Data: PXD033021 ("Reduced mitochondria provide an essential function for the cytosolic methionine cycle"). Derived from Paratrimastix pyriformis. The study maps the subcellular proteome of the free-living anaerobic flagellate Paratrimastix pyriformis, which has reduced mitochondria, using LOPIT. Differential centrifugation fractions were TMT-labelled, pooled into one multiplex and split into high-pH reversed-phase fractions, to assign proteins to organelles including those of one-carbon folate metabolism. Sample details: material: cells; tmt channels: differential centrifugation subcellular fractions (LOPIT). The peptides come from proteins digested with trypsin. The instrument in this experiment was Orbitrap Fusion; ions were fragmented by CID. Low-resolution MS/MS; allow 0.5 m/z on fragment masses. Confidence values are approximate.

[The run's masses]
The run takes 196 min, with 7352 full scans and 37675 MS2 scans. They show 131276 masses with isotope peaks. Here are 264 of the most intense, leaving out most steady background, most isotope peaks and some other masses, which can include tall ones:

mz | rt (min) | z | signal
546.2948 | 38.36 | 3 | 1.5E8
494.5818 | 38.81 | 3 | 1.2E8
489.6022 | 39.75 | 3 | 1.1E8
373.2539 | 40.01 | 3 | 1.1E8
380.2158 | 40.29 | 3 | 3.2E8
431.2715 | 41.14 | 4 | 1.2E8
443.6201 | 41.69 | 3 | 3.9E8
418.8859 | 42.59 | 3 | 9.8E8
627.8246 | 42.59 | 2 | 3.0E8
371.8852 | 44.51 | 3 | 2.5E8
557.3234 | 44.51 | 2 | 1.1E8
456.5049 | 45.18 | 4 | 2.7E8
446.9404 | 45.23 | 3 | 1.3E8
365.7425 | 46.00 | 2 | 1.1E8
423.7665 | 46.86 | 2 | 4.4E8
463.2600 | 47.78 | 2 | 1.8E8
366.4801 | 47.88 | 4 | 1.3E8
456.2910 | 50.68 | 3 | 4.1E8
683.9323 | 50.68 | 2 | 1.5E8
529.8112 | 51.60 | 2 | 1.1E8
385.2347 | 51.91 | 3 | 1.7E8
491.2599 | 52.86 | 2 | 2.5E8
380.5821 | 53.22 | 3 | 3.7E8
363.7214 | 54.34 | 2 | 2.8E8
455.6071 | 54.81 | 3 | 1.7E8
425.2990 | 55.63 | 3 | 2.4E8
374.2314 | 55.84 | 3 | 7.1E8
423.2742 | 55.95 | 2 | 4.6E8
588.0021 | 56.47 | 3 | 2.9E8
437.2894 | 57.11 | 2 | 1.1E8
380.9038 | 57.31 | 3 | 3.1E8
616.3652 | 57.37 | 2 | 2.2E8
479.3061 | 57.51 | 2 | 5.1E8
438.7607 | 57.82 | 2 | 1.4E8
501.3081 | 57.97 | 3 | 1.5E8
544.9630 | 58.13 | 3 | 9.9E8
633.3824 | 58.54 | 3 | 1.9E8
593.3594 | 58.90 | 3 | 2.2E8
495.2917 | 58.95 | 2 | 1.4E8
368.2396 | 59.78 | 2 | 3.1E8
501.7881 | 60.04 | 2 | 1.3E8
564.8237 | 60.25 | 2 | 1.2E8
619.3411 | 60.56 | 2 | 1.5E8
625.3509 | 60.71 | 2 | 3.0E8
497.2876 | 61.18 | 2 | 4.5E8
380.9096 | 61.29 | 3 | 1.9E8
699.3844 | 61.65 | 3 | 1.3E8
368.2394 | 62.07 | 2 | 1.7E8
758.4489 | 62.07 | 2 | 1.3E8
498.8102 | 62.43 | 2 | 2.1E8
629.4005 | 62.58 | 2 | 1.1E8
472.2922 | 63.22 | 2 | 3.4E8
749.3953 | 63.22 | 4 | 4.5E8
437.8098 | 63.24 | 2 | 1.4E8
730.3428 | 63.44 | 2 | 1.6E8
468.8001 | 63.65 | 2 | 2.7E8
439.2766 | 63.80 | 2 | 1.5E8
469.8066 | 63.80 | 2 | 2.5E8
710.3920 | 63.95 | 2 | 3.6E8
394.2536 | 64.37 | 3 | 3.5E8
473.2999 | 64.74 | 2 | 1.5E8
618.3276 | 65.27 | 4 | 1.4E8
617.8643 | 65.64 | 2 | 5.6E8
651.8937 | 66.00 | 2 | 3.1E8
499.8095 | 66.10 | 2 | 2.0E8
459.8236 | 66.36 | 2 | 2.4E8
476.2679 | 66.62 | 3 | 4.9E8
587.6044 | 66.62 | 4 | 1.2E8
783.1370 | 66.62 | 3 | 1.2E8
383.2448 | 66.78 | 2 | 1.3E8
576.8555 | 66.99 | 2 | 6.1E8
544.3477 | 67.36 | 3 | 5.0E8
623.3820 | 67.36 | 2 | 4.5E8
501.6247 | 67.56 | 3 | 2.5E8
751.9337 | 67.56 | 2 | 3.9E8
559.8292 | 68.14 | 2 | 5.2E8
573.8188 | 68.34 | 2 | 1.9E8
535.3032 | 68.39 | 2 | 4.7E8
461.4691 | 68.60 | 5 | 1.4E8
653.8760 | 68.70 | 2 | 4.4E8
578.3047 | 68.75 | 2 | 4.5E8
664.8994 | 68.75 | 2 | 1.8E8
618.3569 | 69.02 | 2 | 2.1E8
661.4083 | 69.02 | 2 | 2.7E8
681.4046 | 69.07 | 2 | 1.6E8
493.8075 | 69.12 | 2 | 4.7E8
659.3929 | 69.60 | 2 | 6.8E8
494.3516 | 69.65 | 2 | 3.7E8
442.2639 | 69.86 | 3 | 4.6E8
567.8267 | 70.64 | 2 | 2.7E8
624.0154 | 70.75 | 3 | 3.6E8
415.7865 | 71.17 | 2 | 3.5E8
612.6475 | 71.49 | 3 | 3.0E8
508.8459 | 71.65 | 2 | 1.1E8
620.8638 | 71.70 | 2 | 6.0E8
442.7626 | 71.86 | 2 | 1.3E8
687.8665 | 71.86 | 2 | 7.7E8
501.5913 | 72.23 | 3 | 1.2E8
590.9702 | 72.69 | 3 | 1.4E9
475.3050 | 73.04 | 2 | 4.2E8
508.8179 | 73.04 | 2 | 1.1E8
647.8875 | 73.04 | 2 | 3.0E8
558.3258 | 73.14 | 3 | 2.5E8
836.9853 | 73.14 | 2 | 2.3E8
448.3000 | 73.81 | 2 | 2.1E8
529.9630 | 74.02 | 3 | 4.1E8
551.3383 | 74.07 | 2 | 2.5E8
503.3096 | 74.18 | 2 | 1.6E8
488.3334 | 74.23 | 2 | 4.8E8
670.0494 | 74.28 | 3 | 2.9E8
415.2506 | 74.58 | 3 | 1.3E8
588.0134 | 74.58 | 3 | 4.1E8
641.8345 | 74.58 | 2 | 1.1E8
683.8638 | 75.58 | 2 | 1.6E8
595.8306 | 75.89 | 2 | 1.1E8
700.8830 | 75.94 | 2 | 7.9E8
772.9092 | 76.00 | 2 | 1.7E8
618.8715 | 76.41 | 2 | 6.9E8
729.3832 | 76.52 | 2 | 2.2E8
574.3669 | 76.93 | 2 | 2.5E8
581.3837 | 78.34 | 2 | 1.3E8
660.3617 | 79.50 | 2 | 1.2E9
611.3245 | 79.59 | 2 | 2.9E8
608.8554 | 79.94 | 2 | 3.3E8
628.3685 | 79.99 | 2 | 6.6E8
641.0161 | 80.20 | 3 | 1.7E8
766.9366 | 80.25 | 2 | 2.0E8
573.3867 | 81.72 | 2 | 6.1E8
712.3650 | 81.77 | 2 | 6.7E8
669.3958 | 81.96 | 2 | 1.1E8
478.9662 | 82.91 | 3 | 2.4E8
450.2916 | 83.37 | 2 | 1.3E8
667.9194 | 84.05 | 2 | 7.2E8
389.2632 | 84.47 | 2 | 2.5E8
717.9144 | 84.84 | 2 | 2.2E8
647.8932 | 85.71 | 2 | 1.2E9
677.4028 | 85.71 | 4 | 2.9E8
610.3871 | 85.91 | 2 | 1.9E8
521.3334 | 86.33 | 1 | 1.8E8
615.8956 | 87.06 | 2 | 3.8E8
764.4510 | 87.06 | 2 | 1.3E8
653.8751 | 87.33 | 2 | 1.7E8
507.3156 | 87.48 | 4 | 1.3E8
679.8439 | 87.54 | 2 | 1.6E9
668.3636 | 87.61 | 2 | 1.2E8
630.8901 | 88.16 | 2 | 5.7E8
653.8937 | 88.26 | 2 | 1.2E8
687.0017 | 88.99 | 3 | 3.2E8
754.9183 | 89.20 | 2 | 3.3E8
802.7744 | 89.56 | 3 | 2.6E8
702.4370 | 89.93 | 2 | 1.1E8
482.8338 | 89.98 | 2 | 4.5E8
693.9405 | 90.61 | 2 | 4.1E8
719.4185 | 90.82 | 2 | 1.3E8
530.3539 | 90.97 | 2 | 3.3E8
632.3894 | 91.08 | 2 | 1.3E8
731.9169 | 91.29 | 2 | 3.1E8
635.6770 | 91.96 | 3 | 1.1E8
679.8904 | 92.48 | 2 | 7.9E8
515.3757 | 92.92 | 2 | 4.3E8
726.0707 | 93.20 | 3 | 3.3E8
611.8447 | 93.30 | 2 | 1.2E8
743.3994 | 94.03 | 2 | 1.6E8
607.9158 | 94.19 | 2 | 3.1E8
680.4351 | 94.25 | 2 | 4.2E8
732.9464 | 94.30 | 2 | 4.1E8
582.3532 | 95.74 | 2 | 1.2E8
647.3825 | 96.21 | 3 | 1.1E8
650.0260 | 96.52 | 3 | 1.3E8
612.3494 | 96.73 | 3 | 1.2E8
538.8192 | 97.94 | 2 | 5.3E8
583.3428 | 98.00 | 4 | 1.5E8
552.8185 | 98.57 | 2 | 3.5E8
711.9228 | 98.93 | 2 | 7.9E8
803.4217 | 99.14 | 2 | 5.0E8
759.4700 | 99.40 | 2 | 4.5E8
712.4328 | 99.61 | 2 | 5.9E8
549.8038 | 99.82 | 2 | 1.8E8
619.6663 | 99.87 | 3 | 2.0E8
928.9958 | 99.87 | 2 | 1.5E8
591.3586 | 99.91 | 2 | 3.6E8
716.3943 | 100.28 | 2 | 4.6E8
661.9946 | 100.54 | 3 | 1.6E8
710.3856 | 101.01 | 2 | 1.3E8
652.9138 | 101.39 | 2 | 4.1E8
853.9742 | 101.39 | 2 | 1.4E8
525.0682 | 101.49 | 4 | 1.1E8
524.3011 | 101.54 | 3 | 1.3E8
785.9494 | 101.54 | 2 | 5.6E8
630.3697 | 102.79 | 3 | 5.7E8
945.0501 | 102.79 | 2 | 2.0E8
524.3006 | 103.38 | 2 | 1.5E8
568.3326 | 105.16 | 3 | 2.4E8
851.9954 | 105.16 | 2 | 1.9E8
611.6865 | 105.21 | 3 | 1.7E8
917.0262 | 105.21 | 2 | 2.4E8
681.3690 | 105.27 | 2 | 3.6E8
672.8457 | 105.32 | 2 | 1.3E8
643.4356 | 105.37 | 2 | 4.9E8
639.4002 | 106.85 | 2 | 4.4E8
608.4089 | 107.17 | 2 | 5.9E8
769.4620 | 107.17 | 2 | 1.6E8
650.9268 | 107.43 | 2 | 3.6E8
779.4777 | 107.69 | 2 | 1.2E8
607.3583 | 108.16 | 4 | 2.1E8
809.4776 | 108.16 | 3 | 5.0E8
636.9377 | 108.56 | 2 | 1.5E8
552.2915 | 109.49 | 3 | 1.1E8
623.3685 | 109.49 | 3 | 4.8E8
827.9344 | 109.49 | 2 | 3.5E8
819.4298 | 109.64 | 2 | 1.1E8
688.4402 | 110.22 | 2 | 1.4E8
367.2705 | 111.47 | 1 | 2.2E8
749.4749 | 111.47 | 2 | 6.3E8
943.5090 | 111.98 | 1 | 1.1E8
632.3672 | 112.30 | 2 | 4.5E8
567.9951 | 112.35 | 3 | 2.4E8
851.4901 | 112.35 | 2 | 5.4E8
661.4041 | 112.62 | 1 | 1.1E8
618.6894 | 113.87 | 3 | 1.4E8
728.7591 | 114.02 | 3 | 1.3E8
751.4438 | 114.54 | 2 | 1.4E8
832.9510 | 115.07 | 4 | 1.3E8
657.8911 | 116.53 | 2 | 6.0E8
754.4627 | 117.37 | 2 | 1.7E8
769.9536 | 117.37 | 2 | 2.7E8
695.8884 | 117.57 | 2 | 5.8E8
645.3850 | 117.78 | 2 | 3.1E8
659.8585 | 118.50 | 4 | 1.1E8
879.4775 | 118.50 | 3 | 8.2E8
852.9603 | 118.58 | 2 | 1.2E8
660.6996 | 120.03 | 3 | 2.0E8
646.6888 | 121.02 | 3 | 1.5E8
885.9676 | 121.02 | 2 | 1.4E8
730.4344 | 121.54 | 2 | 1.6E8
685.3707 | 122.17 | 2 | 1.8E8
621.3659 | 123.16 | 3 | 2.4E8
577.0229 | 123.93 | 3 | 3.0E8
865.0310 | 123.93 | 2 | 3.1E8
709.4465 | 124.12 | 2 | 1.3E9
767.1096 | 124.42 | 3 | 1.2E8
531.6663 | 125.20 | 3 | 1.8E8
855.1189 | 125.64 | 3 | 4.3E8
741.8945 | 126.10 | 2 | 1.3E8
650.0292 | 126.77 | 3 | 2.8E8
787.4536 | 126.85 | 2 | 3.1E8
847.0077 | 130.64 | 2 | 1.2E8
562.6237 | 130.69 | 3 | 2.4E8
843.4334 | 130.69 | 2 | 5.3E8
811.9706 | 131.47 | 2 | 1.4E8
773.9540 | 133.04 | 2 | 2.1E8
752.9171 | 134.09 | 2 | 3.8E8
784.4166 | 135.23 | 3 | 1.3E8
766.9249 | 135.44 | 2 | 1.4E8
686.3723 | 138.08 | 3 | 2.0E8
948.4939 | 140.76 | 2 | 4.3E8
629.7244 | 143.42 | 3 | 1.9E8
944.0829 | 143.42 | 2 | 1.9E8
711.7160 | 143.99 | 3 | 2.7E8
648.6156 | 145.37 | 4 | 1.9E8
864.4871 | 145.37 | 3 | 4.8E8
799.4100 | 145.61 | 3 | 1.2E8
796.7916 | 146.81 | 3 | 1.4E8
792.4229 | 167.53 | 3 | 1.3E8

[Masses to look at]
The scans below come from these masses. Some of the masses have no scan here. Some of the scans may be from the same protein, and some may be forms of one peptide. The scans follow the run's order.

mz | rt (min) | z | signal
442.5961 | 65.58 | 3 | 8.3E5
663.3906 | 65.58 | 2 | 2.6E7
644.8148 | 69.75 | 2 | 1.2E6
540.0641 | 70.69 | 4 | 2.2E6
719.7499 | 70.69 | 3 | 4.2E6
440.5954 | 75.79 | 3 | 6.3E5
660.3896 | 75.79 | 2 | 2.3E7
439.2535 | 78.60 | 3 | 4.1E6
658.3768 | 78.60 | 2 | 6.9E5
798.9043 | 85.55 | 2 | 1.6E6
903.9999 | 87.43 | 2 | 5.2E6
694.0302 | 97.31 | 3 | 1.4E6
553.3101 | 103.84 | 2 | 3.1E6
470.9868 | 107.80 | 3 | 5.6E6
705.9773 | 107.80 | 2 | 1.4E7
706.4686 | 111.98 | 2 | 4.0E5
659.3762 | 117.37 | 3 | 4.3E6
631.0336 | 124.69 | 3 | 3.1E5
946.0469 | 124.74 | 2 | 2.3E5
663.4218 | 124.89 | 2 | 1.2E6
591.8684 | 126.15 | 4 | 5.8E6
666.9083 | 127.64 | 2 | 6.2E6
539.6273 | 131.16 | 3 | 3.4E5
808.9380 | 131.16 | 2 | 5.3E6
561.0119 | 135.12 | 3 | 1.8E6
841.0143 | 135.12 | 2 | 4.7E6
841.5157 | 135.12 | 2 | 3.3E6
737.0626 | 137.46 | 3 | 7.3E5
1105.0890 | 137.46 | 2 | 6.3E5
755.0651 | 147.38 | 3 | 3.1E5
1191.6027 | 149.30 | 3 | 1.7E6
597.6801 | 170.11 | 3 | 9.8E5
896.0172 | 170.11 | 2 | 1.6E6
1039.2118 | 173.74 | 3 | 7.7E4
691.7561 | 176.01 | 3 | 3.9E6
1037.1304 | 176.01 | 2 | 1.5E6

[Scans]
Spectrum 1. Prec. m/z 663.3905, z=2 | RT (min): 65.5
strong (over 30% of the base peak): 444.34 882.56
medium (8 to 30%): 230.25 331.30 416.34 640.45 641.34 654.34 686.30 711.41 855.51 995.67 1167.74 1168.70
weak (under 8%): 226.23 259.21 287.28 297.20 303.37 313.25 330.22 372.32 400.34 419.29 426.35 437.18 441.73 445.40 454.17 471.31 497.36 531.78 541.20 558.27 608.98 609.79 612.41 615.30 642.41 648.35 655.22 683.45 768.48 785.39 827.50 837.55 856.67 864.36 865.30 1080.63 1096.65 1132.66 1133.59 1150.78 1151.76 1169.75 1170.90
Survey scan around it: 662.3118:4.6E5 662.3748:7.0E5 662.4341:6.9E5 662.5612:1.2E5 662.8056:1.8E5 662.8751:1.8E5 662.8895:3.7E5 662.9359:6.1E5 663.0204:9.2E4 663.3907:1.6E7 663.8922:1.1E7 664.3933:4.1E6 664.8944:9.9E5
Fragment assignments:
| m/z | ion |
|---|---|
| 303.37 | a1 |
| 331.30 | b1 |
| 416.34 | a2 |
| 426.35 | b2-H2O |
| 444.34 | b2 |
| 445.40 | b2 13C |
| 454.17 | y4-NH3 |
| 471.31 | y4 |
| 615.30 | y6 |
| 640.45 | b4 |
| 654.34 | parent-H2O²⁺ |
| 686.30 | y7 |
| 711.41 | b5 |
| 785.39 | y8 |
| 827.50 | a7 |
| 837.55 | b7-H2O |
| 855.51 | b7 |
| 856.67 | b7 13C |
| 882.56 | y9 |
| 995.67 | y10 |
| 1080.63 | b9 |
| 1151.76 | b10 |
Candidate sequences:
1) (tmt)-TLPVAGSPQAR	very high, 99%
Protein: Uncharacterized protein (PAPYR_804, A0ABQ8UXD9)

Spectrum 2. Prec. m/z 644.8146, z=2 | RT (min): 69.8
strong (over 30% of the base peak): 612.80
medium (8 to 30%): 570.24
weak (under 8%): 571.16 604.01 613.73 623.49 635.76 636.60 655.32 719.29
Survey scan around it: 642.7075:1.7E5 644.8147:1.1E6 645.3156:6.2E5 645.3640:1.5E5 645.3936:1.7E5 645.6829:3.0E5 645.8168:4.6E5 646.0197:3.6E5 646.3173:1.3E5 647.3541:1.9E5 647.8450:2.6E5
Fragment assignments:
| m/z | ion |
|---|---|
| 570.24 | y4 |
| 571.16 | y4 13C |
| 635.76 | parent-H2O²⁺ |
| 719.29 | b4 |
Candidate sequences:
1) (tmt)-M(ox)LNDYMTR	high, 90%
Protein: NAD+ synthase (PAPYR_668, A0ABQ8UYM3)

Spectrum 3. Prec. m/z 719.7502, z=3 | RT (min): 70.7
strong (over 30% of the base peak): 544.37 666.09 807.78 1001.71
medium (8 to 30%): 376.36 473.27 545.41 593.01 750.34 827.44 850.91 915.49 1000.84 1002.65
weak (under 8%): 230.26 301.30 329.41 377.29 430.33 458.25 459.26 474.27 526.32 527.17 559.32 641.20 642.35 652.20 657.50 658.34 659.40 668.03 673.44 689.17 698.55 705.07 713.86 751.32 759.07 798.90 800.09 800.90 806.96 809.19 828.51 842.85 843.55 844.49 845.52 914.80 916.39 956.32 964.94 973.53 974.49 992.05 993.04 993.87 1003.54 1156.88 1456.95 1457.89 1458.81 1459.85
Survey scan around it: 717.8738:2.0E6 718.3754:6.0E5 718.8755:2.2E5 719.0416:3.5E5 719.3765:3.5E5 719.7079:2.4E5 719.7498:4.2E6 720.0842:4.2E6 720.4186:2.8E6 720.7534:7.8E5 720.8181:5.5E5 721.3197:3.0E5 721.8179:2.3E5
Fragment assignments:
| m/z | ion |
|---|---|
| 301.30 | a1 |
| 376.36 | y1 |
| 377.29 | y1 13C |
| 458.25 | b2 |
| 459.26 | b2 13C |
| 473.27 | y2 |
| 474.27 | y2 13C |
| 526.32 | y3-H2O |
| 527.17 | y3-H2O 13C |
| 544.37 | y3 |
| 545.41 | y3 13C |
| 559.32 | b3 |
| 593.01 | y7²⁺ |
| 666.09 | b8²⁺ |
| 750.34 | y10²⁺ or b10²⁺ |
| 800.09 | y11²⁺ |
| 807.78 | b11²⁺ |
| 827.44 | y6 |
| 828.51 | y6 13C |
| 842.85 | b12²⁺ |
| 850.91 | y12²⁺ |
| 915.49 | y13²⁺ |
| 973.53 | b7 |
Candidate sequences:
1) (tmt)-VETVGEEK(tmt)PADAPK(tmt)	very high, 99%
Protein: RING-type domain-containing protein (PAPYR_8103, A0ABQ8UDV8)

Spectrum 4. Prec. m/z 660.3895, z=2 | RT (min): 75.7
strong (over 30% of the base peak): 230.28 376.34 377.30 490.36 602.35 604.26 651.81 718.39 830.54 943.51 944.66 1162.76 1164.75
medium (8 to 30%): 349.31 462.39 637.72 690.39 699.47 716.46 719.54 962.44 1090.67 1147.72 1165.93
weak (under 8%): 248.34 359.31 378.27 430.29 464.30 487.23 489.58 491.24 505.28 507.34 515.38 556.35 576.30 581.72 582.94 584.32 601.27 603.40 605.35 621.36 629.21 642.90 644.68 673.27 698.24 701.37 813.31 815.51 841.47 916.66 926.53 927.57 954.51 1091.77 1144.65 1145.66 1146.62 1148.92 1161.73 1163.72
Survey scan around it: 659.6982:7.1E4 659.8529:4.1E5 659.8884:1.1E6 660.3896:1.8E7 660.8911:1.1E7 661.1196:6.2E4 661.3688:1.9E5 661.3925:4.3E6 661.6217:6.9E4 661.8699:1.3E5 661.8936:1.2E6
Fragment assignments:
| m/z | ion |
|---|---|
| 349.31 | a1 |
| 376.34 | y1 |
| 377.30 | b1 |
| 378.27 | b1 13C |
| 505.28 | y2 |
| 584.32 | y3-H2O |
| 601.27 | b3-H2O |
| 602.35 | y3 |
| 603.40 | y3 13C |
| 651.81 | parent-H2O²⁺ |
| 690.39 | a4 |
| 718.39 | b4 |
| 719.54 | b4 13C |
| 815.51 | b5 |
| 927.57 | b6-NH3 |
| 943.51 | y6 |
Candidate sequences:
1) (tmt)-FNQVPEK(tmt)	very high, 99%
Protein: Ion-transporting P-type ATPase (PAPYR_935, A0ABQ8UT67)

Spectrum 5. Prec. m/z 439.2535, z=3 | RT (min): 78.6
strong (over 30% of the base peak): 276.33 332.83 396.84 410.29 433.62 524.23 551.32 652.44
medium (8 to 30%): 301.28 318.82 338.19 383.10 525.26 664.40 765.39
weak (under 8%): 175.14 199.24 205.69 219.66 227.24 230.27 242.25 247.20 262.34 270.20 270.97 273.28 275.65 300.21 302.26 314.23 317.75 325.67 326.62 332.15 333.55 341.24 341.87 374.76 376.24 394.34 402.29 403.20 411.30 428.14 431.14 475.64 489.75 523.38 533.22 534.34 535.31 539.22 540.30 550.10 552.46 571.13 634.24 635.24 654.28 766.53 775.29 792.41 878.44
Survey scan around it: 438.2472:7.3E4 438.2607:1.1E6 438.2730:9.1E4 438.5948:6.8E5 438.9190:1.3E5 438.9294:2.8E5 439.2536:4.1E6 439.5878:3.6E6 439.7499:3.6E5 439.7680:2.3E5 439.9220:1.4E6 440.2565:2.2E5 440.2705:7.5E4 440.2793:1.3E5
Fragment assignments:
| m/z | ion |
|---|---|
| 175.14 | y1 |
| 219.66 | b2²⁺ |
| 273.28 | a1 |
| 276.33 | b3²⁺ |
| 301.28 | b1 |
| 326.62 | y4²⁺ |
| 332.83 | b4²⁺ |
| 338.19 | y2 |
| 383.10 | y5²⁺ |
| 396.84 | b5²⁺ |
| 410.29 | a2 |
| 433.62 | parent-H2O³⁺ |
| 489.75 | b6²⁺ |
| 523.38 | a3 |
| 524.23 | y3 |
| 525.26 | y3 13C |
| 533.22 | b3-H2O |
| 551.32 | b3 |
| 552.46 | b3 13C |
| 635.24 | y4-NH3 |
| 652.44 | y4 |
| 664.40 | b4 |
| 765.39 | y5 |
| 766.53 | y5 13C |
| 878.44 | y6 |
Candidate sequences:
1) (tmt)-AHILQWYR	very high, 99%
Protein: RING-type domain-containing protein (PAPYR_8103, A0ABQ8UDV8)

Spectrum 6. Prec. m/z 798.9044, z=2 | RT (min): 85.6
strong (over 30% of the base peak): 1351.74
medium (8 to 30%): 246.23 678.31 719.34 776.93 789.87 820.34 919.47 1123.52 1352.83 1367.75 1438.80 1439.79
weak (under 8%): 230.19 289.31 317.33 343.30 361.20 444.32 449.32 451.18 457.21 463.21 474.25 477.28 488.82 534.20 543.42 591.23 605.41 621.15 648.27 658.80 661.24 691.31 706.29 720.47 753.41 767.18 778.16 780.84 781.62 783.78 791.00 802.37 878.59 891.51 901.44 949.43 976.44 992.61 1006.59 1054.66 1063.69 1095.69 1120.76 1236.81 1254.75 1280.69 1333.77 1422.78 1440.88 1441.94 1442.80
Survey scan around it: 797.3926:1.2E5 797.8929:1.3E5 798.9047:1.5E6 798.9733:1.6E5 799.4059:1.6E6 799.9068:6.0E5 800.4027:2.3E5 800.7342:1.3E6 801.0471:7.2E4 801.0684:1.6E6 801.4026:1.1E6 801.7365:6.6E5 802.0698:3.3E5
Fragment assignments:
| m/z | ion |
|---|---|
| 246.23 | y2 |
| 289.31 | a1 |
| 317.33 | b1 |
| 361.20 | y3 |
| 449.32 | a2 |
| 457.21 | y4-NH3 |
| 474.25 | y4 |
| 477.28 | b2 |
| 534.20 | b3 |
| 591.23 | b4 |
| 648.27 | b5 |
| 678.31 | y6 |
| 691.31 | a6 |
| 719.34 | b6 |
| 720.47 | b6 13C |
| 789.87 | parent-H2O²⁺ |
| 802.37 | b7-H2O |
| 820.34 | b7 |
| 878.59 | y8 |
| 891.51 | a8 |
| 901.44 | b8-H2O |
| 919.47 | b8 |
| 976.44 | b9 |
| 1006.59 | y10 |
| 1063.69 | y11 |
| 1120.76 | y12 |
| 1123.52 | b10 |
| 1236.81 | b11 |
| 1280.69 | y13 |
| 1333.77 | b12-H2O |
| 1351.74 | b12 |
| 1352.83 | b12 13C |
| 1422.78 | b13 |
Candidate sequences:
1) (tmt)-SC(cam)GGGATVGFLDAR	very high, 99%
Protein: Uncharacterized protein (PAPYR_804, A0ABQ8UXD9)

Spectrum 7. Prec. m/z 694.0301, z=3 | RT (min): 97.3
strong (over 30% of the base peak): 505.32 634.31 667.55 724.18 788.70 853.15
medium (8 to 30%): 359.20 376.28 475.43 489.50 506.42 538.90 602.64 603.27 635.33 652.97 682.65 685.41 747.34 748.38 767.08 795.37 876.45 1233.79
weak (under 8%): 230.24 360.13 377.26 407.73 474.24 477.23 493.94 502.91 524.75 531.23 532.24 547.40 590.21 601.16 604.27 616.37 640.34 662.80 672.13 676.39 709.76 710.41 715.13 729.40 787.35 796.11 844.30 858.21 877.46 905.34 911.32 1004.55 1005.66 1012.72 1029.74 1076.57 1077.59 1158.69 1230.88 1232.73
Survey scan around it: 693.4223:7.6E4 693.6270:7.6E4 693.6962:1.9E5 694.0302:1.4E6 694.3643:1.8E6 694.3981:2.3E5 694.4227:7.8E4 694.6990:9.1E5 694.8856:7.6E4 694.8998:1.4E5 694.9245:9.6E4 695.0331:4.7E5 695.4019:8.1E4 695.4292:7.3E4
Fragment assignments:
| m/z | ion |
|---|---|
| 359.20 | y1-NH3 |
| 360.13 | y1-NH3 13C |
| 376.28 | y1 |
| 377.26 | y1 13C |
| 407.73 | b5²⁺ |
| 489.50 | b6²⁺ |
| 502.91 | y6²⁺ |
| 505.32 | y2 |
| 506.42 | y2 13C |
| 538.90 | b7²⁺ |
| 603.27 | b8²⁺ |
| 616.37 | y3-H2O |
| 634.31 | y3 |
| 635.33 | y3 13C |
| 667.55 | b9²⁺ |
| 724.18 | b10²⁺ |
| 729.40 | y4-H2O |
| 747.34 | y4 |
| 748.38 | y4 13C |
| 788.70 | b11²⁺ |
| 853.15 | b12²⁺ |
| 876.45 | y5 |
| 877.46 | y5 13C |
| 1004.55 | y6 |
| 1005.66 | y6 13C |
| 1076.57 | b7 |
Candidate sequences:
1) (tmt)-HFGENYVQELEEK(tmt)	very high, 99%
Protein: Pyridoxal phosphate homeostasis protein (PAPYR_2488, A0ABQ8URF6)

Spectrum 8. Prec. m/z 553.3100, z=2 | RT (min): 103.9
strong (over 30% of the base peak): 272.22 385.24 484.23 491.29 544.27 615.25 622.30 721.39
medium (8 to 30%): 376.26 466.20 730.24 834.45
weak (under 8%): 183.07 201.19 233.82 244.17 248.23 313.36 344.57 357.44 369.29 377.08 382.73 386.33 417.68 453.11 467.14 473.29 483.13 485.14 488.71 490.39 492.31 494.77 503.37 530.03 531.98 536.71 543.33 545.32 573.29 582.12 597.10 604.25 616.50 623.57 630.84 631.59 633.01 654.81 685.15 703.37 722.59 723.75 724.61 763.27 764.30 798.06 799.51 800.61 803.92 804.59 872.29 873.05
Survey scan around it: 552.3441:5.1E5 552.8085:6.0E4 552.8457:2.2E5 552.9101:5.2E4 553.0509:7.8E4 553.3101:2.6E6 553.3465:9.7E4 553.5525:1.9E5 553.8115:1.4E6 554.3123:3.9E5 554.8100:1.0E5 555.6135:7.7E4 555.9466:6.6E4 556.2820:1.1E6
Fragment assignments:
| m/z | ion |
|---|---|
| 376.26 | y1 |
| 377.08 | y1 13C |
| 491.29 | y2 |
| 492.31 | y2 13C |
| 615.25 | b6 |
| 703.37 | y5-NH3 |
| 730.24 | b7 |
Candidate sequences:
1) (ac)-MVLSAADK(tmt)	very high, 98%
Protein: Hemoglobin subunit alpha (HBA, P01966, Bos taurus) (or a close relative), a common contaminant

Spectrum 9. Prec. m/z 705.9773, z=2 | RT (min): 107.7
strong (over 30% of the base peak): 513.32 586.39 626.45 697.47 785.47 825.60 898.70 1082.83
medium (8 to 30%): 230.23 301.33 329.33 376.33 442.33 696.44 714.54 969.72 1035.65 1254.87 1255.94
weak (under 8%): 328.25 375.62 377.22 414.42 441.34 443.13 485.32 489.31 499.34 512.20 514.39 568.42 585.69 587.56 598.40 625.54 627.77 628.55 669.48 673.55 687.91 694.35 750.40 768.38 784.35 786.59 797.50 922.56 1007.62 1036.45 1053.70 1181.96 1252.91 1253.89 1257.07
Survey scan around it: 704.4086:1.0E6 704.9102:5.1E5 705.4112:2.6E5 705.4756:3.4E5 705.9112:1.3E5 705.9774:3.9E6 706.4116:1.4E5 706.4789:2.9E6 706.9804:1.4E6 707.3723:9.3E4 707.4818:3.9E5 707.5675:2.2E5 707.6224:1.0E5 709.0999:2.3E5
Fragment assignments:
| m/z | ion |
|---|---|
| 301.33 | a1 |
| 329.33 | b1 |
| 376.33 | y1 |
| 377.22 | y1 13C |
| 414.42 | a2 |
| 442.33 | b2 |
| 443.13 | b2 13C |
| 489.31 | y2 |
| 513.32 | b3 |
| 514.39 | b3 13C |
| 586.39 | y3 |
| 587.56 | y3 13C |
| 598.40 | a4 |
| 626.45 | b4 |
| 669.48 | a5 |
| 714.54 | y4 |
| 785.47 | y5 |
| 786.59 | y5 13C |
| 797.50 | a6 |
| 825.60 | b6 |
| 898.70 | y6 |
| 922.56 | b7 |
| 969.72 | y7 |
| 1035.65 | b8 |
| 1082.83 | y8 |
Candidate sequences:
1) (tmt)-VLAIAQPIK(tmt)	very high, 99%
Protein: NAD+ synthase (PAPYR_668, A0ABQ8UYM3)

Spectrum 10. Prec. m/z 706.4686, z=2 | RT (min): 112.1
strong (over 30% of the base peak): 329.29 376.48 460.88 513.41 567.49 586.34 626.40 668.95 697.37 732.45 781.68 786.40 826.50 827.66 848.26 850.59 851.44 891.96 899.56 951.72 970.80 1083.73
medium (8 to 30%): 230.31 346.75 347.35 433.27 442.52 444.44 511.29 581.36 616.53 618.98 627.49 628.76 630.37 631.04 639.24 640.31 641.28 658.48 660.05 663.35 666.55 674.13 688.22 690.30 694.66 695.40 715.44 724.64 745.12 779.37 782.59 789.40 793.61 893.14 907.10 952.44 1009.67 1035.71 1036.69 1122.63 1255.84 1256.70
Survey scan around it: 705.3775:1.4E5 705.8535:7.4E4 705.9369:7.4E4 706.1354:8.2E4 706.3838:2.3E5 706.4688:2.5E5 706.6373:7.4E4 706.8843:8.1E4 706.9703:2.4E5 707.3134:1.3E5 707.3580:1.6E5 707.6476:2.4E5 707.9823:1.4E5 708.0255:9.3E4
Relative to scan 9, the neutral mass is about 0.98 Da heavier. The peaks in common include that scan's b1, b2, b3, b4, y1 and y3.
Fragment assignments:
| m/z | ion |
|---|---|
| 329.29 | b1 |
| 376.48 | y1 |
| 442.52 | b2 |
| 513.41 | b3 |
| 586.34 | y3 |
| 626.40 | b4 |
| 627.49 | b4 13C |
| 715.44 | y4 |
| 786.40 | y5 |
| 826.50 | b6 |
| 899.56 | y6 |
| 970.80 | y7 |
| 1036.69 | b8 |
| 1083.73 | y8 |
Candidate sequences:
1) (tmt)-VLAIAQ(deam)PIK(tmt)	very high, 99%
Protein: NAD+ synthase (PAPYR_668, A0ABQ8UYM3)

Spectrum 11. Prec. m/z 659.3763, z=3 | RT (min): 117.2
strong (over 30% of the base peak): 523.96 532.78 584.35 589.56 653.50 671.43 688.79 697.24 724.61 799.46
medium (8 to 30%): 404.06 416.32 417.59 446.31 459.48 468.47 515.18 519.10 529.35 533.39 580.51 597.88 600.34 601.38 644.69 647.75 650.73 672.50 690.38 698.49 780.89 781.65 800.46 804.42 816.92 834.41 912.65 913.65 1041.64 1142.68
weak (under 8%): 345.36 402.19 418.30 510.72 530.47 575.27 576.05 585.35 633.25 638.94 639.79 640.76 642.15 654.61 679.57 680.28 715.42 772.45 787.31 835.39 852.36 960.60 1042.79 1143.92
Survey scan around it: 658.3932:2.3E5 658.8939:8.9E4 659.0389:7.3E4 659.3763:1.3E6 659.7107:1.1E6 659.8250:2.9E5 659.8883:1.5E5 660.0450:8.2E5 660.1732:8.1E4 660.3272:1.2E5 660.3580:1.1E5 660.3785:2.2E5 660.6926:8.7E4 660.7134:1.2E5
Fragment assignments:
| m/z | ion |
|---|---|
| 345.36 | y3 |
| 416.32 | y4 |
| 468.47 | b6²⁺ |
| 529.35 | y5 |
| 530.47 | y5 13C |
| 532.78 | b7²⁺ |
| 580.51 | b8-H2O²⁺ |
| 584.35 | b3 |
| 585.35 | b3 13C |
| 589.56 | b8²⁺ |
| 600.34 | y6 |
| 671.43 | y7 |
| 672.50 | y7 13C |
| 688.79 | b10²⁺ |
| 697.24 | y13²⁺ |
| 715.42 | b11-H2O²⁺ |
| 724.61 | b11²⁺ |
| 780.89 | b12²⁺ |
| 799.46 | y8 |
| 800.46 | y8 13C |
| 834.41 | b5 |
| 835.39 | b5 13C |
| 912.65 | y9 |
| 913.65 | y9 13C |
| 1041.64 | y10 |
| 1042.79 | y10 13C |
| 1142.68 | y11 |
Candidate sequences:
1) (tmt)-PQELHTELQAALAAVR	very high, 99%
Protein: NAD+ synthase (PAPYR_668, A0ABQ8UYM3)

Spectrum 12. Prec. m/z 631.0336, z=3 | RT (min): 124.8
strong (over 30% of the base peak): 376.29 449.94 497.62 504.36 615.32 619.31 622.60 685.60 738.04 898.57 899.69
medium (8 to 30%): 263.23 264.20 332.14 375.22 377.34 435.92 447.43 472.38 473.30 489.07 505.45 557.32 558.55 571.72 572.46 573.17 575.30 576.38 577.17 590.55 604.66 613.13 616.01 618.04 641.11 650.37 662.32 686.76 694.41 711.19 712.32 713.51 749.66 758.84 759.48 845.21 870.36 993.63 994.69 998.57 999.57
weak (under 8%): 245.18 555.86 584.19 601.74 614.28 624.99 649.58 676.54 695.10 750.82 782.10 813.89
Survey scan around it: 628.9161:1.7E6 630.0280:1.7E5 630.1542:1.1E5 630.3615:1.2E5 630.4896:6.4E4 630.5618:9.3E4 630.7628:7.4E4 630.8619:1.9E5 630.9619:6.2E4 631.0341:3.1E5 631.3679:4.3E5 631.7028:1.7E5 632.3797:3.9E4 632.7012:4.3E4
Fragment assignments:
| m/z | ion |
|---|---|
| 375.22 | y5²⁺ |
| 376.29 | y1 |
| 377.34 | y1 13C |
| 449.94 | b5²⁺ |
| 497.62 | y7²⁺ |
| 504.36 | y2 |
| 505.45 | y2 13C |
| 557.32 | y3-H2O |
| 571.72 | b7²⁺ |
| 575.30 | y3 |
| 584.19 | b3 |
| 590.55 | y8²⁺ |
| 615.32 | b8²⁺ |
| 662.32 | y4 |
| 685.60 | b10-H2O²⁺ |
| 694.41 | b10²⁺ or b4-H2O |
| 712.32 | b4 |
| 749.66 | b11-H2O²⁺ or y5 |
| 898.57 | b5 |
| 899.69 | b5 13C |
| 993.63 | y7 |
| 994.69 | y7 13C |
Candidate sequences:
1) (tmt)-LIQQWPFSSAQK(tmt)	very high, 99%
Protein: Ion-transporting P-type ATPase (PAPYR_935, A0ABQ8UT67)

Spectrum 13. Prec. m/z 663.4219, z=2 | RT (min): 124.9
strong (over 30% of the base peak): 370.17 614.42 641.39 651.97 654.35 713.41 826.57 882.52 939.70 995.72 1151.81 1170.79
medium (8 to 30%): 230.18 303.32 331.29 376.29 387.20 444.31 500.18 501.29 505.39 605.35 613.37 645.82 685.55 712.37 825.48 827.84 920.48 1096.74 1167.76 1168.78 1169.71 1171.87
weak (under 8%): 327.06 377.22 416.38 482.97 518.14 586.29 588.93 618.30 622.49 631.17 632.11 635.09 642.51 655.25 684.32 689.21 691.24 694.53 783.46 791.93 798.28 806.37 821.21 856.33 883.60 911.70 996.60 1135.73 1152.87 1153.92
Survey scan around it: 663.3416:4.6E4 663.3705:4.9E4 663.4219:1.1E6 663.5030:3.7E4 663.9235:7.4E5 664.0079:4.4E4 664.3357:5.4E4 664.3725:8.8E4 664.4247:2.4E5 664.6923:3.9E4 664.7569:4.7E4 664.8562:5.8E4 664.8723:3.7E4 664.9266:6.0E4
Fragment assignments:
| m/z | ion |
|---|---|
| 303.32 | a1 |
| 331.29 | b1 |
| 370.17 | y3-NH3 |
| 387.20 | y3 |
| 416.38 | a2 |
| 444.31 | b2 |
| 500.18 | y4 |
| 501.29 | b3 |
| 613.37 | y5 |
| 614.42 | b4 |
| 654.35 | parent-H2O²⁺ |
| 694.53 | y6-H2O |
| 712.37 | y6 |
| 713.41 | b5 |
| 825.48 | y7 |
| 826.57 | b6 |
| 882.52 | y8 |
| 883.60 | y8 13C |
| 911.70 | a7 |
| 939.70 | b7 |
| 995.72 | y9 |
| 996.60 | y9 13C |
| 1151.81 | b9 |
| 1152.87 | b9 13C |
Candidate sequences:
1) (tmt)-TLGLVLLPDR	very high, 99%
Protein: F-box domain-containing protein (PAPYR_6112, A0ABQ8UFX7)

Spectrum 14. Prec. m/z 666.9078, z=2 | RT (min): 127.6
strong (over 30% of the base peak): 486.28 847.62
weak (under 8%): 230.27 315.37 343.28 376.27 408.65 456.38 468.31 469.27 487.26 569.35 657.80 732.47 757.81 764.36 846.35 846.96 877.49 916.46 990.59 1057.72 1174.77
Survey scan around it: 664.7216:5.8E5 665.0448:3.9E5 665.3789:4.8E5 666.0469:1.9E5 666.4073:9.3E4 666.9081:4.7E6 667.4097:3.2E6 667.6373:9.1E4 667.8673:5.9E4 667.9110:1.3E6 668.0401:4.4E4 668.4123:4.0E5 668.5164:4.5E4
Fragment assignments:
| m/z | ion |
|---|---|
| 343.28 | b1 |
| 456.38 | b2 |
| 468.31 | y4-H2O |
| 469.27 | y4-NH3 |
| 486.28 | y4 |
| 487.26 | y4 13C |
| 569.35 | b3 |
| 732.47 | b4 |
| 764.36 | y6 |
| 847.62 | b5 |
| 877.49 | y7 |
| 990.59 | y8 |
| 1057.72 | b7 |
Candidate sequences:
1) (tmt)-ILIYDPLTR	very high, 99%
Protein: Sec1-like protein (PAPYR_4710, A0ABQ8UJK4)

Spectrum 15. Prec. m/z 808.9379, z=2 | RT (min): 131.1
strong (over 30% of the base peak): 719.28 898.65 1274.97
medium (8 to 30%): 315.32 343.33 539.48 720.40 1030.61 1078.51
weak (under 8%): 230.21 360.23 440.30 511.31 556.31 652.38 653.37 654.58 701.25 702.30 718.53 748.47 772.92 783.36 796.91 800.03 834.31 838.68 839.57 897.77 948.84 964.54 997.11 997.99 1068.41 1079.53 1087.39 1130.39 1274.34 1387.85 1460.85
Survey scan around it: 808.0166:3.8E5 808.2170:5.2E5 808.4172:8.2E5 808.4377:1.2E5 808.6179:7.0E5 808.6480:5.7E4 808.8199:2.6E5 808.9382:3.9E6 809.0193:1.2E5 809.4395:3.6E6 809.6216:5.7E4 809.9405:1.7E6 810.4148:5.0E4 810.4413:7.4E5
Fragment assignments:
| m/z | ion |
|---|---|
| 315.32 | a1 |
| 343.33 | b1 |
| 360.23 | y6²⁺ |
| 539.48 | b3 |
| 719.28 | y6 |
| 720.40 | y6 13C |
| 800.03 | parent-H2O²⁺ |
| 898.65 | b6 |
| 1078.51 | y9 |
| 1079.53 | y9 13C |
| 1274.97 | y11 |
Candidate sequences:
1) (tmt)-IPVPFDPSC(cam)LSR	high, 90%
Protein: RING-type domain-containing protein (PAPYR_8103, A0ABQ8UDV8)

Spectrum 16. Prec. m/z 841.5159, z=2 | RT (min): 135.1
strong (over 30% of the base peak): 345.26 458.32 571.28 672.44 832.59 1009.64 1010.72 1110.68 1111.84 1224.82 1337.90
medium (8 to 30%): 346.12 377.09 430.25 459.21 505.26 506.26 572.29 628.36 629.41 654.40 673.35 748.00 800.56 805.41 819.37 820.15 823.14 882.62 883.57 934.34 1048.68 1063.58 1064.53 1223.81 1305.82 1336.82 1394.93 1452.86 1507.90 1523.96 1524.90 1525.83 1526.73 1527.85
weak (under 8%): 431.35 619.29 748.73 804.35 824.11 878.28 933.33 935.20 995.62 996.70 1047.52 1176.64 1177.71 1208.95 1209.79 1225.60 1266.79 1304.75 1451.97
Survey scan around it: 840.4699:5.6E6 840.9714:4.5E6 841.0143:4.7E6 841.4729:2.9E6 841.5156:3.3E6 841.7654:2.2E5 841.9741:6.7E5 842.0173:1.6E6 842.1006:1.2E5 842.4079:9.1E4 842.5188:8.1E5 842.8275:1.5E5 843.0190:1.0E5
Fragment assignments:
| m/z | ion |
|---|---|
| 345.26 | b1 |
| 430.25 | a2 |
| 458.32 | b2 |
| 459.21 | b2 13C |
| 571.28 | b3 |
| 654.40 | b4-H2O |
| 672.44 | b4 |
| 673.35 | b4 13C |
| 800.56 | y7 |
| 832.59 | parent-H2O²⁺ |
| 882.62 | b6 |
| 995.62 | b7 |
| 1010.72 | y9 |
| 1110.68 | b8 |
| 1111.84 | y10 |
| 1209.79 | b9 |
| 1224.82 | y11 |
| 1266.79 | b10 |
| 1337.90 | y12 |
| 1394.93 | b11 |
| 1507.90 | b12 |
Candidate sequences:
1) (tmt)-DIITPIIN(deam)VGQLR	moderate, 80%
2) (tmt)-DIITPIINVGQLR as its M+1 isotope	very low, 10%
Protein: Sec1-like protein (PAPYR_4710, A0ABQ8UJK4)

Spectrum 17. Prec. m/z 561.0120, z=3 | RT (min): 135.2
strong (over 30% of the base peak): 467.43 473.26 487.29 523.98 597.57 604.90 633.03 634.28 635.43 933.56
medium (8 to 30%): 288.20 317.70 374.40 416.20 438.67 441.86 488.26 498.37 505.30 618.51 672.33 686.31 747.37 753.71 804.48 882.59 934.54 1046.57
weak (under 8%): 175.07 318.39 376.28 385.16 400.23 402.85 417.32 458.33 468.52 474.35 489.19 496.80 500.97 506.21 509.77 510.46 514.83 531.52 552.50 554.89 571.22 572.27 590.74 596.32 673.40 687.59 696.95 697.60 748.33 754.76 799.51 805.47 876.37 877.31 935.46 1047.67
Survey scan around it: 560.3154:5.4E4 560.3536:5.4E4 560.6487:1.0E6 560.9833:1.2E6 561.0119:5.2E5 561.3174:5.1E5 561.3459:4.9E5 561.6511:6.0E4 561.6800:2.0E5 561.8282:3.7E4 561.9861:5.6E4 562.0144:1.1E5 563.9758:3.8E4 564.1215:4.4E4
Fragment assignments:
| m/z | ion |
|---|---|
| 175.07 | y1 |
| 288.20 | y2 |
| 400.23 | y7²⁺ |
| 416.20 | y3 |
| 417.32 | y3 13C |
| 441.86 | b6²⁺ |
| 458.33 | b2 |
| 473.26 | y4 |
| 474.35 | y4 13C |
| 498.37 | b7²⁺ |
| 505.30 | y9²⁺ |
| 571.22 | b3 |
| 572.27 | y5 |
| 604.90 | b9²⁺ |
| 672.33 | b4 |
| 673.40 | b4 13C |
| 686.31 | y6 |
| 799.51 | y7 |
| 882.59 | b6 |
Candidate sequences:
1) (tmt)-DIITPIINVGQLR	high, 90%
Protein: Sec1-like protein (PAPYR_4710, A0ABQ8UJK4)

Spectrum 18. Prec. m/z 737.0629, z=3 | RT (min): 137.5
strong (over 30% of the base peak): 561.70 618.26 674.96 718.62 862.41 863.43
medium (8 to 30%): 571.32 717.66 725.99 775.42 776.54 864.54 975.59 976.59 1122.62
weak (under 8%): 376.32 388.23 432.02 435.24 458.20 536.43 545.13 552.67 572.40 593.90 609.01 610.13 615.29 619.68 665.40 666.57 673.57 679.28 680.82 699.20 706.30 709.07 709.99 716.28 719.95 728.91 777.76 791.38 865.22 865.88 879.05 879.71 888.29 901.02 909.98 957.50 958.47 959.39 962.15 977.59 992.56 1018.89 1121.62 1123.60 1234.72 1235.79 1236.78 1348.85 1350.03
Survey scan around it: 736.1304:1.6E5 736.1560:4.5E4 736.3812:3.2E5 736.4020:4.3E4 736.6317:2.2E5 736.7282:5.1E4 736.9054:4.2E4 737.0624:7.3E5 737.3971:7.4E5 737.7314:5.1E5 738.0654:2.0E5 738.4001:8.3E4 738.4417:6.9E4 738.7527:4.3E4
Fragment assignments:
| m/z | ion |
|---|---|
| 388.23 | y6²⁺ |
| 435.24 | y3 |
| 458.20 | b2 |
| 561.70 | b8²⁺ |
| 571.32 | b3 |
| 618.26 | b9²⁺ |
| 665.40 | b10-H2O²⁺ |
| 666.57 | y11²⁺ |
| 709.99 | y12²⁺ |
| 717.66 | b11²⁺ |
| 775.42 | y6 |
| 791.38 | b5 |
| 862.41 | y7 |
| 957.50 | y8-H2O |
| 958.47 | y8-NH3 |
| 975.59 | y8 |
| 992.56 | b7 |
| 1121.62 | b8 |
| 1234.72 | b9 |
Candidate sequences:
1) (tmt)-EVIYGSNELLSPNEFLR	very high, 99%
Protein: Sec1-like protein (PAPYR_4710, A0ABQ8UJK4)

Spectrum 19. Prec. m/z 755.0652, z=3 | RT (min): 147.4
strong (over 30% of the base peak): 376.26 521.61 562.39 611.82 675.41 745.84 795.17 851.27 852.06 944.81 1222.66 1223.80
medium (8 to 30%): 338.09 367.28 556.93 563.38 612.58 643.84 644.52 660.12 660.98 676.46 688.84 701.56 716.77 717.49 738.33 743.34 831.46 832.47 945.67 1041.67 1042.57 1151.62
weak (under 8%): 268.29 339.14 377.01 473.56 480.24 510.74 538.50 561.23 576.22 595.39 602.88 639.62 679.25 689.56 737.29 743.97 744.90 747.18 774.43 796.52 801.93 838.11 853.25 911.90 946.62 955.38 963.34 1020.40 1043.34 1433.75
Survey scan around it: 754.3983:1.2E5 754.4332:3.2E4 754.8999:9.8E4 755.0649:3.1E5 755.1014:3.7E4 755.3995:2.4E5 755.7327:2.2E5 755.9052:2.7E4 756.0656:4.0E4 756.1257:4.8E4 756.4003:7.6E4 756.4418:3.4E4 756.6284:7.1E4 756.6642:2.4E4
Fragment assignments:
| m/z | ion |
|---|---|
| 376.26 | y1 |
| 510.74 | b8²⁺ |
| 521.61 | y7²⁺ |
| 556.93 | y8²⁺ |
| 562.39 | y2 |
| 563.38 | y2 13C |
| 576.22 | b9²⁺ |
| 602.88 | b10-H2O²⁺ |
| 611.82 | b10²⁺ |
| 660.12 | b11²⁺ |
| 675.41 | y3 |
| 716.77 | b12²⁺ |
| 774.43 | y4 |
| 795.17 | b14²⁺ |
| 831.46 | y5 |
| 851.27 | b15²⁺ |
| 944.81 | b16²⁺ or y6 |
| 963.34 | b7 |
| 1020.40 | b8 |
| 1041.67 | y7 |
| 1042.57 | y7 13C |
| 1151.62 | b9 |
| 1222.66 | b10 |
| 1223.80 | b10 13C |
Candidate sequences:
1) (tmt)-AGDSWGC(cam)GMAPLGVIWK(tmt)	very high, 99%
Protein: F-box domain-containing protein (PAPYR_6112, A0ABQ8UFX7)

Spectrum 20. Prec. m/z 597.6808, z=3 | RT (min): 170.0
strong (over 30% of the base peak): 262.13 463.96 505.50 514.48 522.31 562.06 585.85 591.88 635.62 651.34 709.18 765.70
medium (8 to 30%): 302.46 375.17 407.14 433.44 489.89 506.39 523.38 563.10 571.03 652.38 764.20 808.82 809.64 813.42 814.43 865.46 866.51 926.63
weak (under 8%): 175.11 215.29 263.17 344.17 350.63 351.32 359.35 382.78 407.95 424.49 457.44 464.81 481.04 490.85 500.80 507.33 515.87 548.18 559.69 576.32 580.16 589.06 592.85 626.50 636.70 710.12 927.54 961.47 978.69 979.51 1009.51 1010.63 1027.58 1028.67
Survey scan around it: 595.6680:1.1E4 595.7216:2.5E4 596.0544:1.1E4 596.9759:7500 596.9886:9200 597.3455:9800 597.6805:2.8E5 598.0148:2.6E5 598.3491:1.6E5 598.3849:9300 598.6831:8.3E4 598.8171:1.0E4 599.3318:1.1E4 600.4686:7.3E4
Fragment assignments:
| m/z | ion |
|---|---|
| 175.11 | y1 |
| 262.13 | y2 |
| 375.17 | y3 |
| 382.78 | y6²⁺ |
| 433.44 | y7²⁺ |
| 463.96 | b6²⁺ |
| 489.89 | y8²⁺ |
| 505.50 | b7-H2O²⁺ |
| 514.48 | b7²⁺ |
| 522.31 | y4 |
| 523.38 | y4 13C |
| 562.06 | b8-H2O²⁺ |
| 571.03 | b8²⁺ |
| 585.85 | y10-H2O²⁺ |
| 591.88 | parent-H2O³⁺ |
| 635.62 | b9²⁺ |
| 651.34 | y5 |
| 652.38 | y5 13C |
| 709.18 | b10²⁺ |
| 765.70 | b11²⁺ |
| 808.82 | b12²⁺ |
| 813.42 | b5 |
| 814.43 | b5 13C |
| 865.46 | y7 |
| 866.51 | y7 13C |
| 926.63 | b6 |
| 927.54 | b6 13C |
| 961.47 | y8-NH3 |
| 978.69 | y8 |
| 1027.58 | b7 |
| 1028.67 | b7 13C |
Candidate sequences:
1) (tmt)-EFPPLLTLEFLSR	very high, 99%
Protein: Adaptor protein complex 3 (AP-3) (PAPYR_9613, A0ABQ8UDL5)

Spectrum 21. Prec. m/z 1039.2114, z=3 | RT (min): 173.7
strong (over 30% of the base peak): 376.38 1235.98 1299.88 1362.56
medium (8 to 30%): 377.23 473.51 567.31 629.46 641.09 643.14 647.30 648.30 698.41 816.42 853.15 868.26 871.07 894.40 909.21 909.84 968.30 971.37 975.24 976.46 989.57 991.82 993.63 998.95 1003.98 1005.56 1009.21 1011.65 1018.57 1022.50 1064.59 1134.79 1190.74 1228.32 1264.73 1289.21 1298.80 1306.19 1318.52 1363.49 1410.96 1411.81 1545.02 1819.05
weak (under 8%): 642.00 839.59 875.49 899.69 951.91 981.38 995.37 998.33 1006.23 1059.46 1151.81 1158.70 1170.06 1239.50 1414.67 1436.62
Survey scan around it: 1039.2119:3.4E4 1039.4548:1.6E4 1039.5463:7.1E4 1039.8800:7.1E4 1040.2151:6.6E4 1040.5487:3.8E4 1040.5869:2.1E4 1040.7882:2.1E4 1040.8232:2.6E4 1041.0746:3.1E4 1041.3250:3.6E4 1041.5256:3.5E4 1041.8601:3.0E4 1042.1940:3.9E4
Fragment assignments:
| m/z | ion |
|---|---|
| 376.38 | y1 |
| 377.23 | y1 13C |
| 629.46 | y4-H2O |
| 641.09 | b12-H2O²⁺ |
| 698.41 | b6 |
| 875.49 | y6 |
| 894.40 | b8 |
| 909.84 | y13²⁺ |
| 993.63 | b9 |
| 1064.59 | b10 |
| 1151.81 | b11 |
| 1190.74 | y8 |
| 1264.73 | y21-H2O²⁺ |
| 1298.80 | b12 |
Candidate sequences:
1) (tmt)-DGAPAGPVVASFPFYGYWEDIGTIK(tmt)	very high, 99%
Protein: glucose-1-phosphate adenylyltransferase (PAPYR_8959, A0ABQ8U9J9)

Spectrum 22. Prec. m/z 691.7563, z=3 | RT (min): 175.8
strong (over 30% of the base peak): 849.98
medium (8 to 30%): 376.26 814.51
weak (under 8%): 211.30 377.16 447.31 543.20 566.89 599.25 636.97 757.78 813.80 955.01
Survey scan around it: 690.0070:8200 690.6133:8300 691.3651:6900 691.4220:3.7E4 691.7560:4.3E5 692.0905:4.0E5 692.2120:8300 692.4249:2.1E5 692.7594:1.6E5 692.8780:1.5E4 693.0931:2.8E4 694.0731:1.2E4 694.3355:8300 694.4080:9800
Fragment assignments:
| m/z | ion |
|---|---|
| 376.26 | y3 |
| 377.16 | y3 13C |
| 447.31 | y4 |
| 757.78 | b9²⁺ |
| 849.98 | b11²⁺ |
| 955.01 | b13²⁺ |
Candidate sequences:
1) (tmt)-EK(tmt)FPINLNVLAPLF	high, 90%
Protein: NAD+ synthase (PAPYR_668, A0ABQ8UYM3)

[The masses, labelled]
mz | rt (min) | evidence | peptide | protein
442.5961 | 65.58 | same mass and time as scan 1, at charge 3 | (tmt)-TLPVAGSPQAR | Uncharacterized protein (A0ABQ8UXD9)
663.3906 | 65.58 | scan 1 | (tmt)-TLPVAGSPQAR | Uncharacterized protein (A0ABQ8UXD9)
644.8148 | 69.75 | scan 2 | (tmt)-M(ox)LNDYMTR | NAD+ synthase (A0ABQ8UYM3)
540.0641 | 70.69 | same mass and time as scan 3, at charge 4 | (tmt)-VETVGEEK(tmt)PADAPK(tmt) | RING-type domain-containing protein (A0ABQ8UDV8)
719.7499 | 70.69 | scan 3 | (tmt)-VETVGEEK(tmt)PADAPK(tmt) | RING-type domain-containing protein (A0ABQ8UDV8)
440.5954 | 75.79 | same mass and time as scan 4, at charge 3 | (tmt)-FNQVPEK(tmt) | Ion-transporting P-type ATPase (A0ABQ8UT67)
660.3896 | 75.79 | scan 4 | (tmt)-FNQVPEK(tmt) | Ion-transporting P-type ATPase (A0ABQ8UT67)
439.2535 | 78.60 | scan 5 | (tmt)-AHILQWYR | RING-type domain-containing protein (A0ABQ8UDV8)
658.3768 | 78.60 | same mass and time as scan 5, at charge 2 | (tmt)-AHILQWYR | RING-type domain-containing protein (A0ABQ8UDV8)
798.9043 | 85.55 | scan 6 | (tmt)-SC(cam)GGGATVGFLDAR | Uncharacterized protein (A0ABQ8UXD9)
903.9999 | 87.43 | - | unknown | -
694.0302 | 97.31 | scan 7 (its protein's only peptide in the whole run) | (tmt)-HFGENYVQELEEK(tmt) | Pyridoxal phosphate homeostasis protein (A0ABQ8URF6) (rests on one peptide)
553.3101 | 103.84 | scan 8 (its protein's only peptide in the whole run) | (ac)-MVLSAADK(tmt) | HBA of Bos taurus (or a close relative), a contaminant (rests on one peptide)
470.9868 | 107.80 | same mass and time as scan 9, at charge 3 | (tmt)-VLAIAQPIK(tmt) | NAD+ synthase (A0ABQ8UYM3)
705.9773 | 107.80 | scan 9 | (tmt)-VLAIAQPIK(tmt) | NAD+ synthase (A0ABQ8UYM3)
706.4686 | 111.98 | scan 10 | (tmt)-VLAIAQ(deam)PIK(tmt) | NAD+ synthase (A0ABQ8UYM3)
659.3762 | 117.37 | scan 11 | (tmt)-PQELHTELQAALAAVR | NAD+ synthase (A0ABQ8UYM3)
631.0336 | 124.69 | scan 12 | (tmt)-LIQQWPFSSAQK(tmt) | Ion-transporting P-type ATPase (A0ABQ8UT67)
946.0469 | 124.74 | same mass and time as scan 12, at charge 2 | (tmt)-LIQQWPFSSAQK(tmt) | Ion-transporting P-type ATPase (A0ABQ8UT67)
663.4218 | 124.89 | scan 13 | (tmt)-TLGLVLLPDR | F-box domain-containing protein (A0ABQ8UFX7)
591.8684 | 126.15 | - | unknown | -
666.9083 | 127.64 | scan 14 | (tmt)-ILIYDPLTR | Sec1-like protein (A0ABQ8UJK4)
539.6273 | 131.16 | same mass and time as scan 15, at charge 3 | (tmt)-IPVPFDPSC(cam)LSR | RING-type domain-containing protein (A0ABQ8UDV8)
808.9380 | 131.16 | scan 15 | (tmt)-IPVPFDPSC(cam)LSR | RING-type domain-containing protein (A0ABQ8UDV8)
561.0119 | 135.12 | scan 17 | (tmt)-DIITPIINVGQLR | Sec1-like protein (A0ABQ8UJK4)
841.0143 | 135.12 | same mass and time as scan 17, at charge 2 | (tmt)-DIITPIINVGQLR | Sec1-like protein (A0ABQ8UJK4)
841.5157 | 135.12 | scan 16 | (tmt)-DIITPIIN(deam)VGQLR (uncertain) | Sec1-like protein (A0ABQ8UJK4)
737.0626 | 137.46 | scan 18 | (tmt)-EVIYGSNELLSPNEFLR | Sec1-like protein (A0ABQ8UJK4)
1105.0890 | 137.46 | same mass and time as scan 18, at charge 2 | (tmt)-EVIYGSNELLSPNEFLR | Sec1-like protein (A0ABQ8UJK4)
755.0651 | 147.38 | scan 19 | (tmt)-AGDSWGC(cam)GMAPLGVIWK(tmt) | F-box domain-containing protein (A0ABQ8UFX7)
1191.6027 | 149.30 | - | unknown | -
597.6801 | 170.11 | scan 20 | (tmt)-EFPPLLTLEFLSR | Adaptor protein complex 3 (AP-3) (A0ABQ8UDL5)
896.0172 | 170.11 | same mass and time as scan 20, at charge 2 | (tmt)-EFPPLLTLEFLSR | Adaptor protein complex 3 (AP-3) (A0ABQ8UDL5)
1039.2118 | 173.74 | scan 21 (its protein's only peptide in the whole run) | (tmt)-DGAPAGPVVASFPFYGYWEDIGTIK(tmt) | glucose-1-phosphate adenylyltransferase (A0ABQ8U9J9) (rests on one peptide)
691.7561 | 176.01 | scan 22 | (tmt)-EK(tmt)FPINLNVLAPLF | NAD+ synthase (A0ABQ8UYM3)
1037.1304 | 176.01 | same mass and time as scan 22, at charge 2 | (tmt)-EK(tmt)FPINLNVLAPLF | NAD+ synthase (A0ABQ8UYM3)

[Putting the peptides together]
- Scans 1 and 6: 2 peptides of Uncharacterized protein (PAPYR_804, A0ABQ8UXD9). These scans cover residues 212-225 and 262-272 of its 324 residues.
- Scans 2, 9, 10, 11 and 22: 4 peptides of NAD+ synthase (PAPYR_668, A0ABQ8UYM3). These scans cover residues 2-17, 34-41, 78-86 and 285-298 of its 298 residues.
- Scans 3, 5 and 15: 3 peptides of RING-type domain-containing protein (PAPYR_8103, A0ABQ8UDV8). These scans cover residues 62-73, 229-242 and 270-277 of its 580 residues.
- Scans 4 and 12: 2 peptides of Ion-transporting P-type ATPase (PAPYR_935, A0ABQ8UT67). These scans cover residues 69-75 and 537-548 of its 1281 residues.
- Scans 13 and 19: 2 peptides of F-box domain-containing protein (PAPYR_6112, A0ABQ8UFX7). These scans cover residues 140-149 and 378-394 of its 630 residues.
- Scans 14, 16, 17 and 18: 3 peptides of Sec1-like protein (PAPYR_4710, A0ABQ8UJK4). These scans cover residues 513-534 and 1179-1195 of its 1206 residues.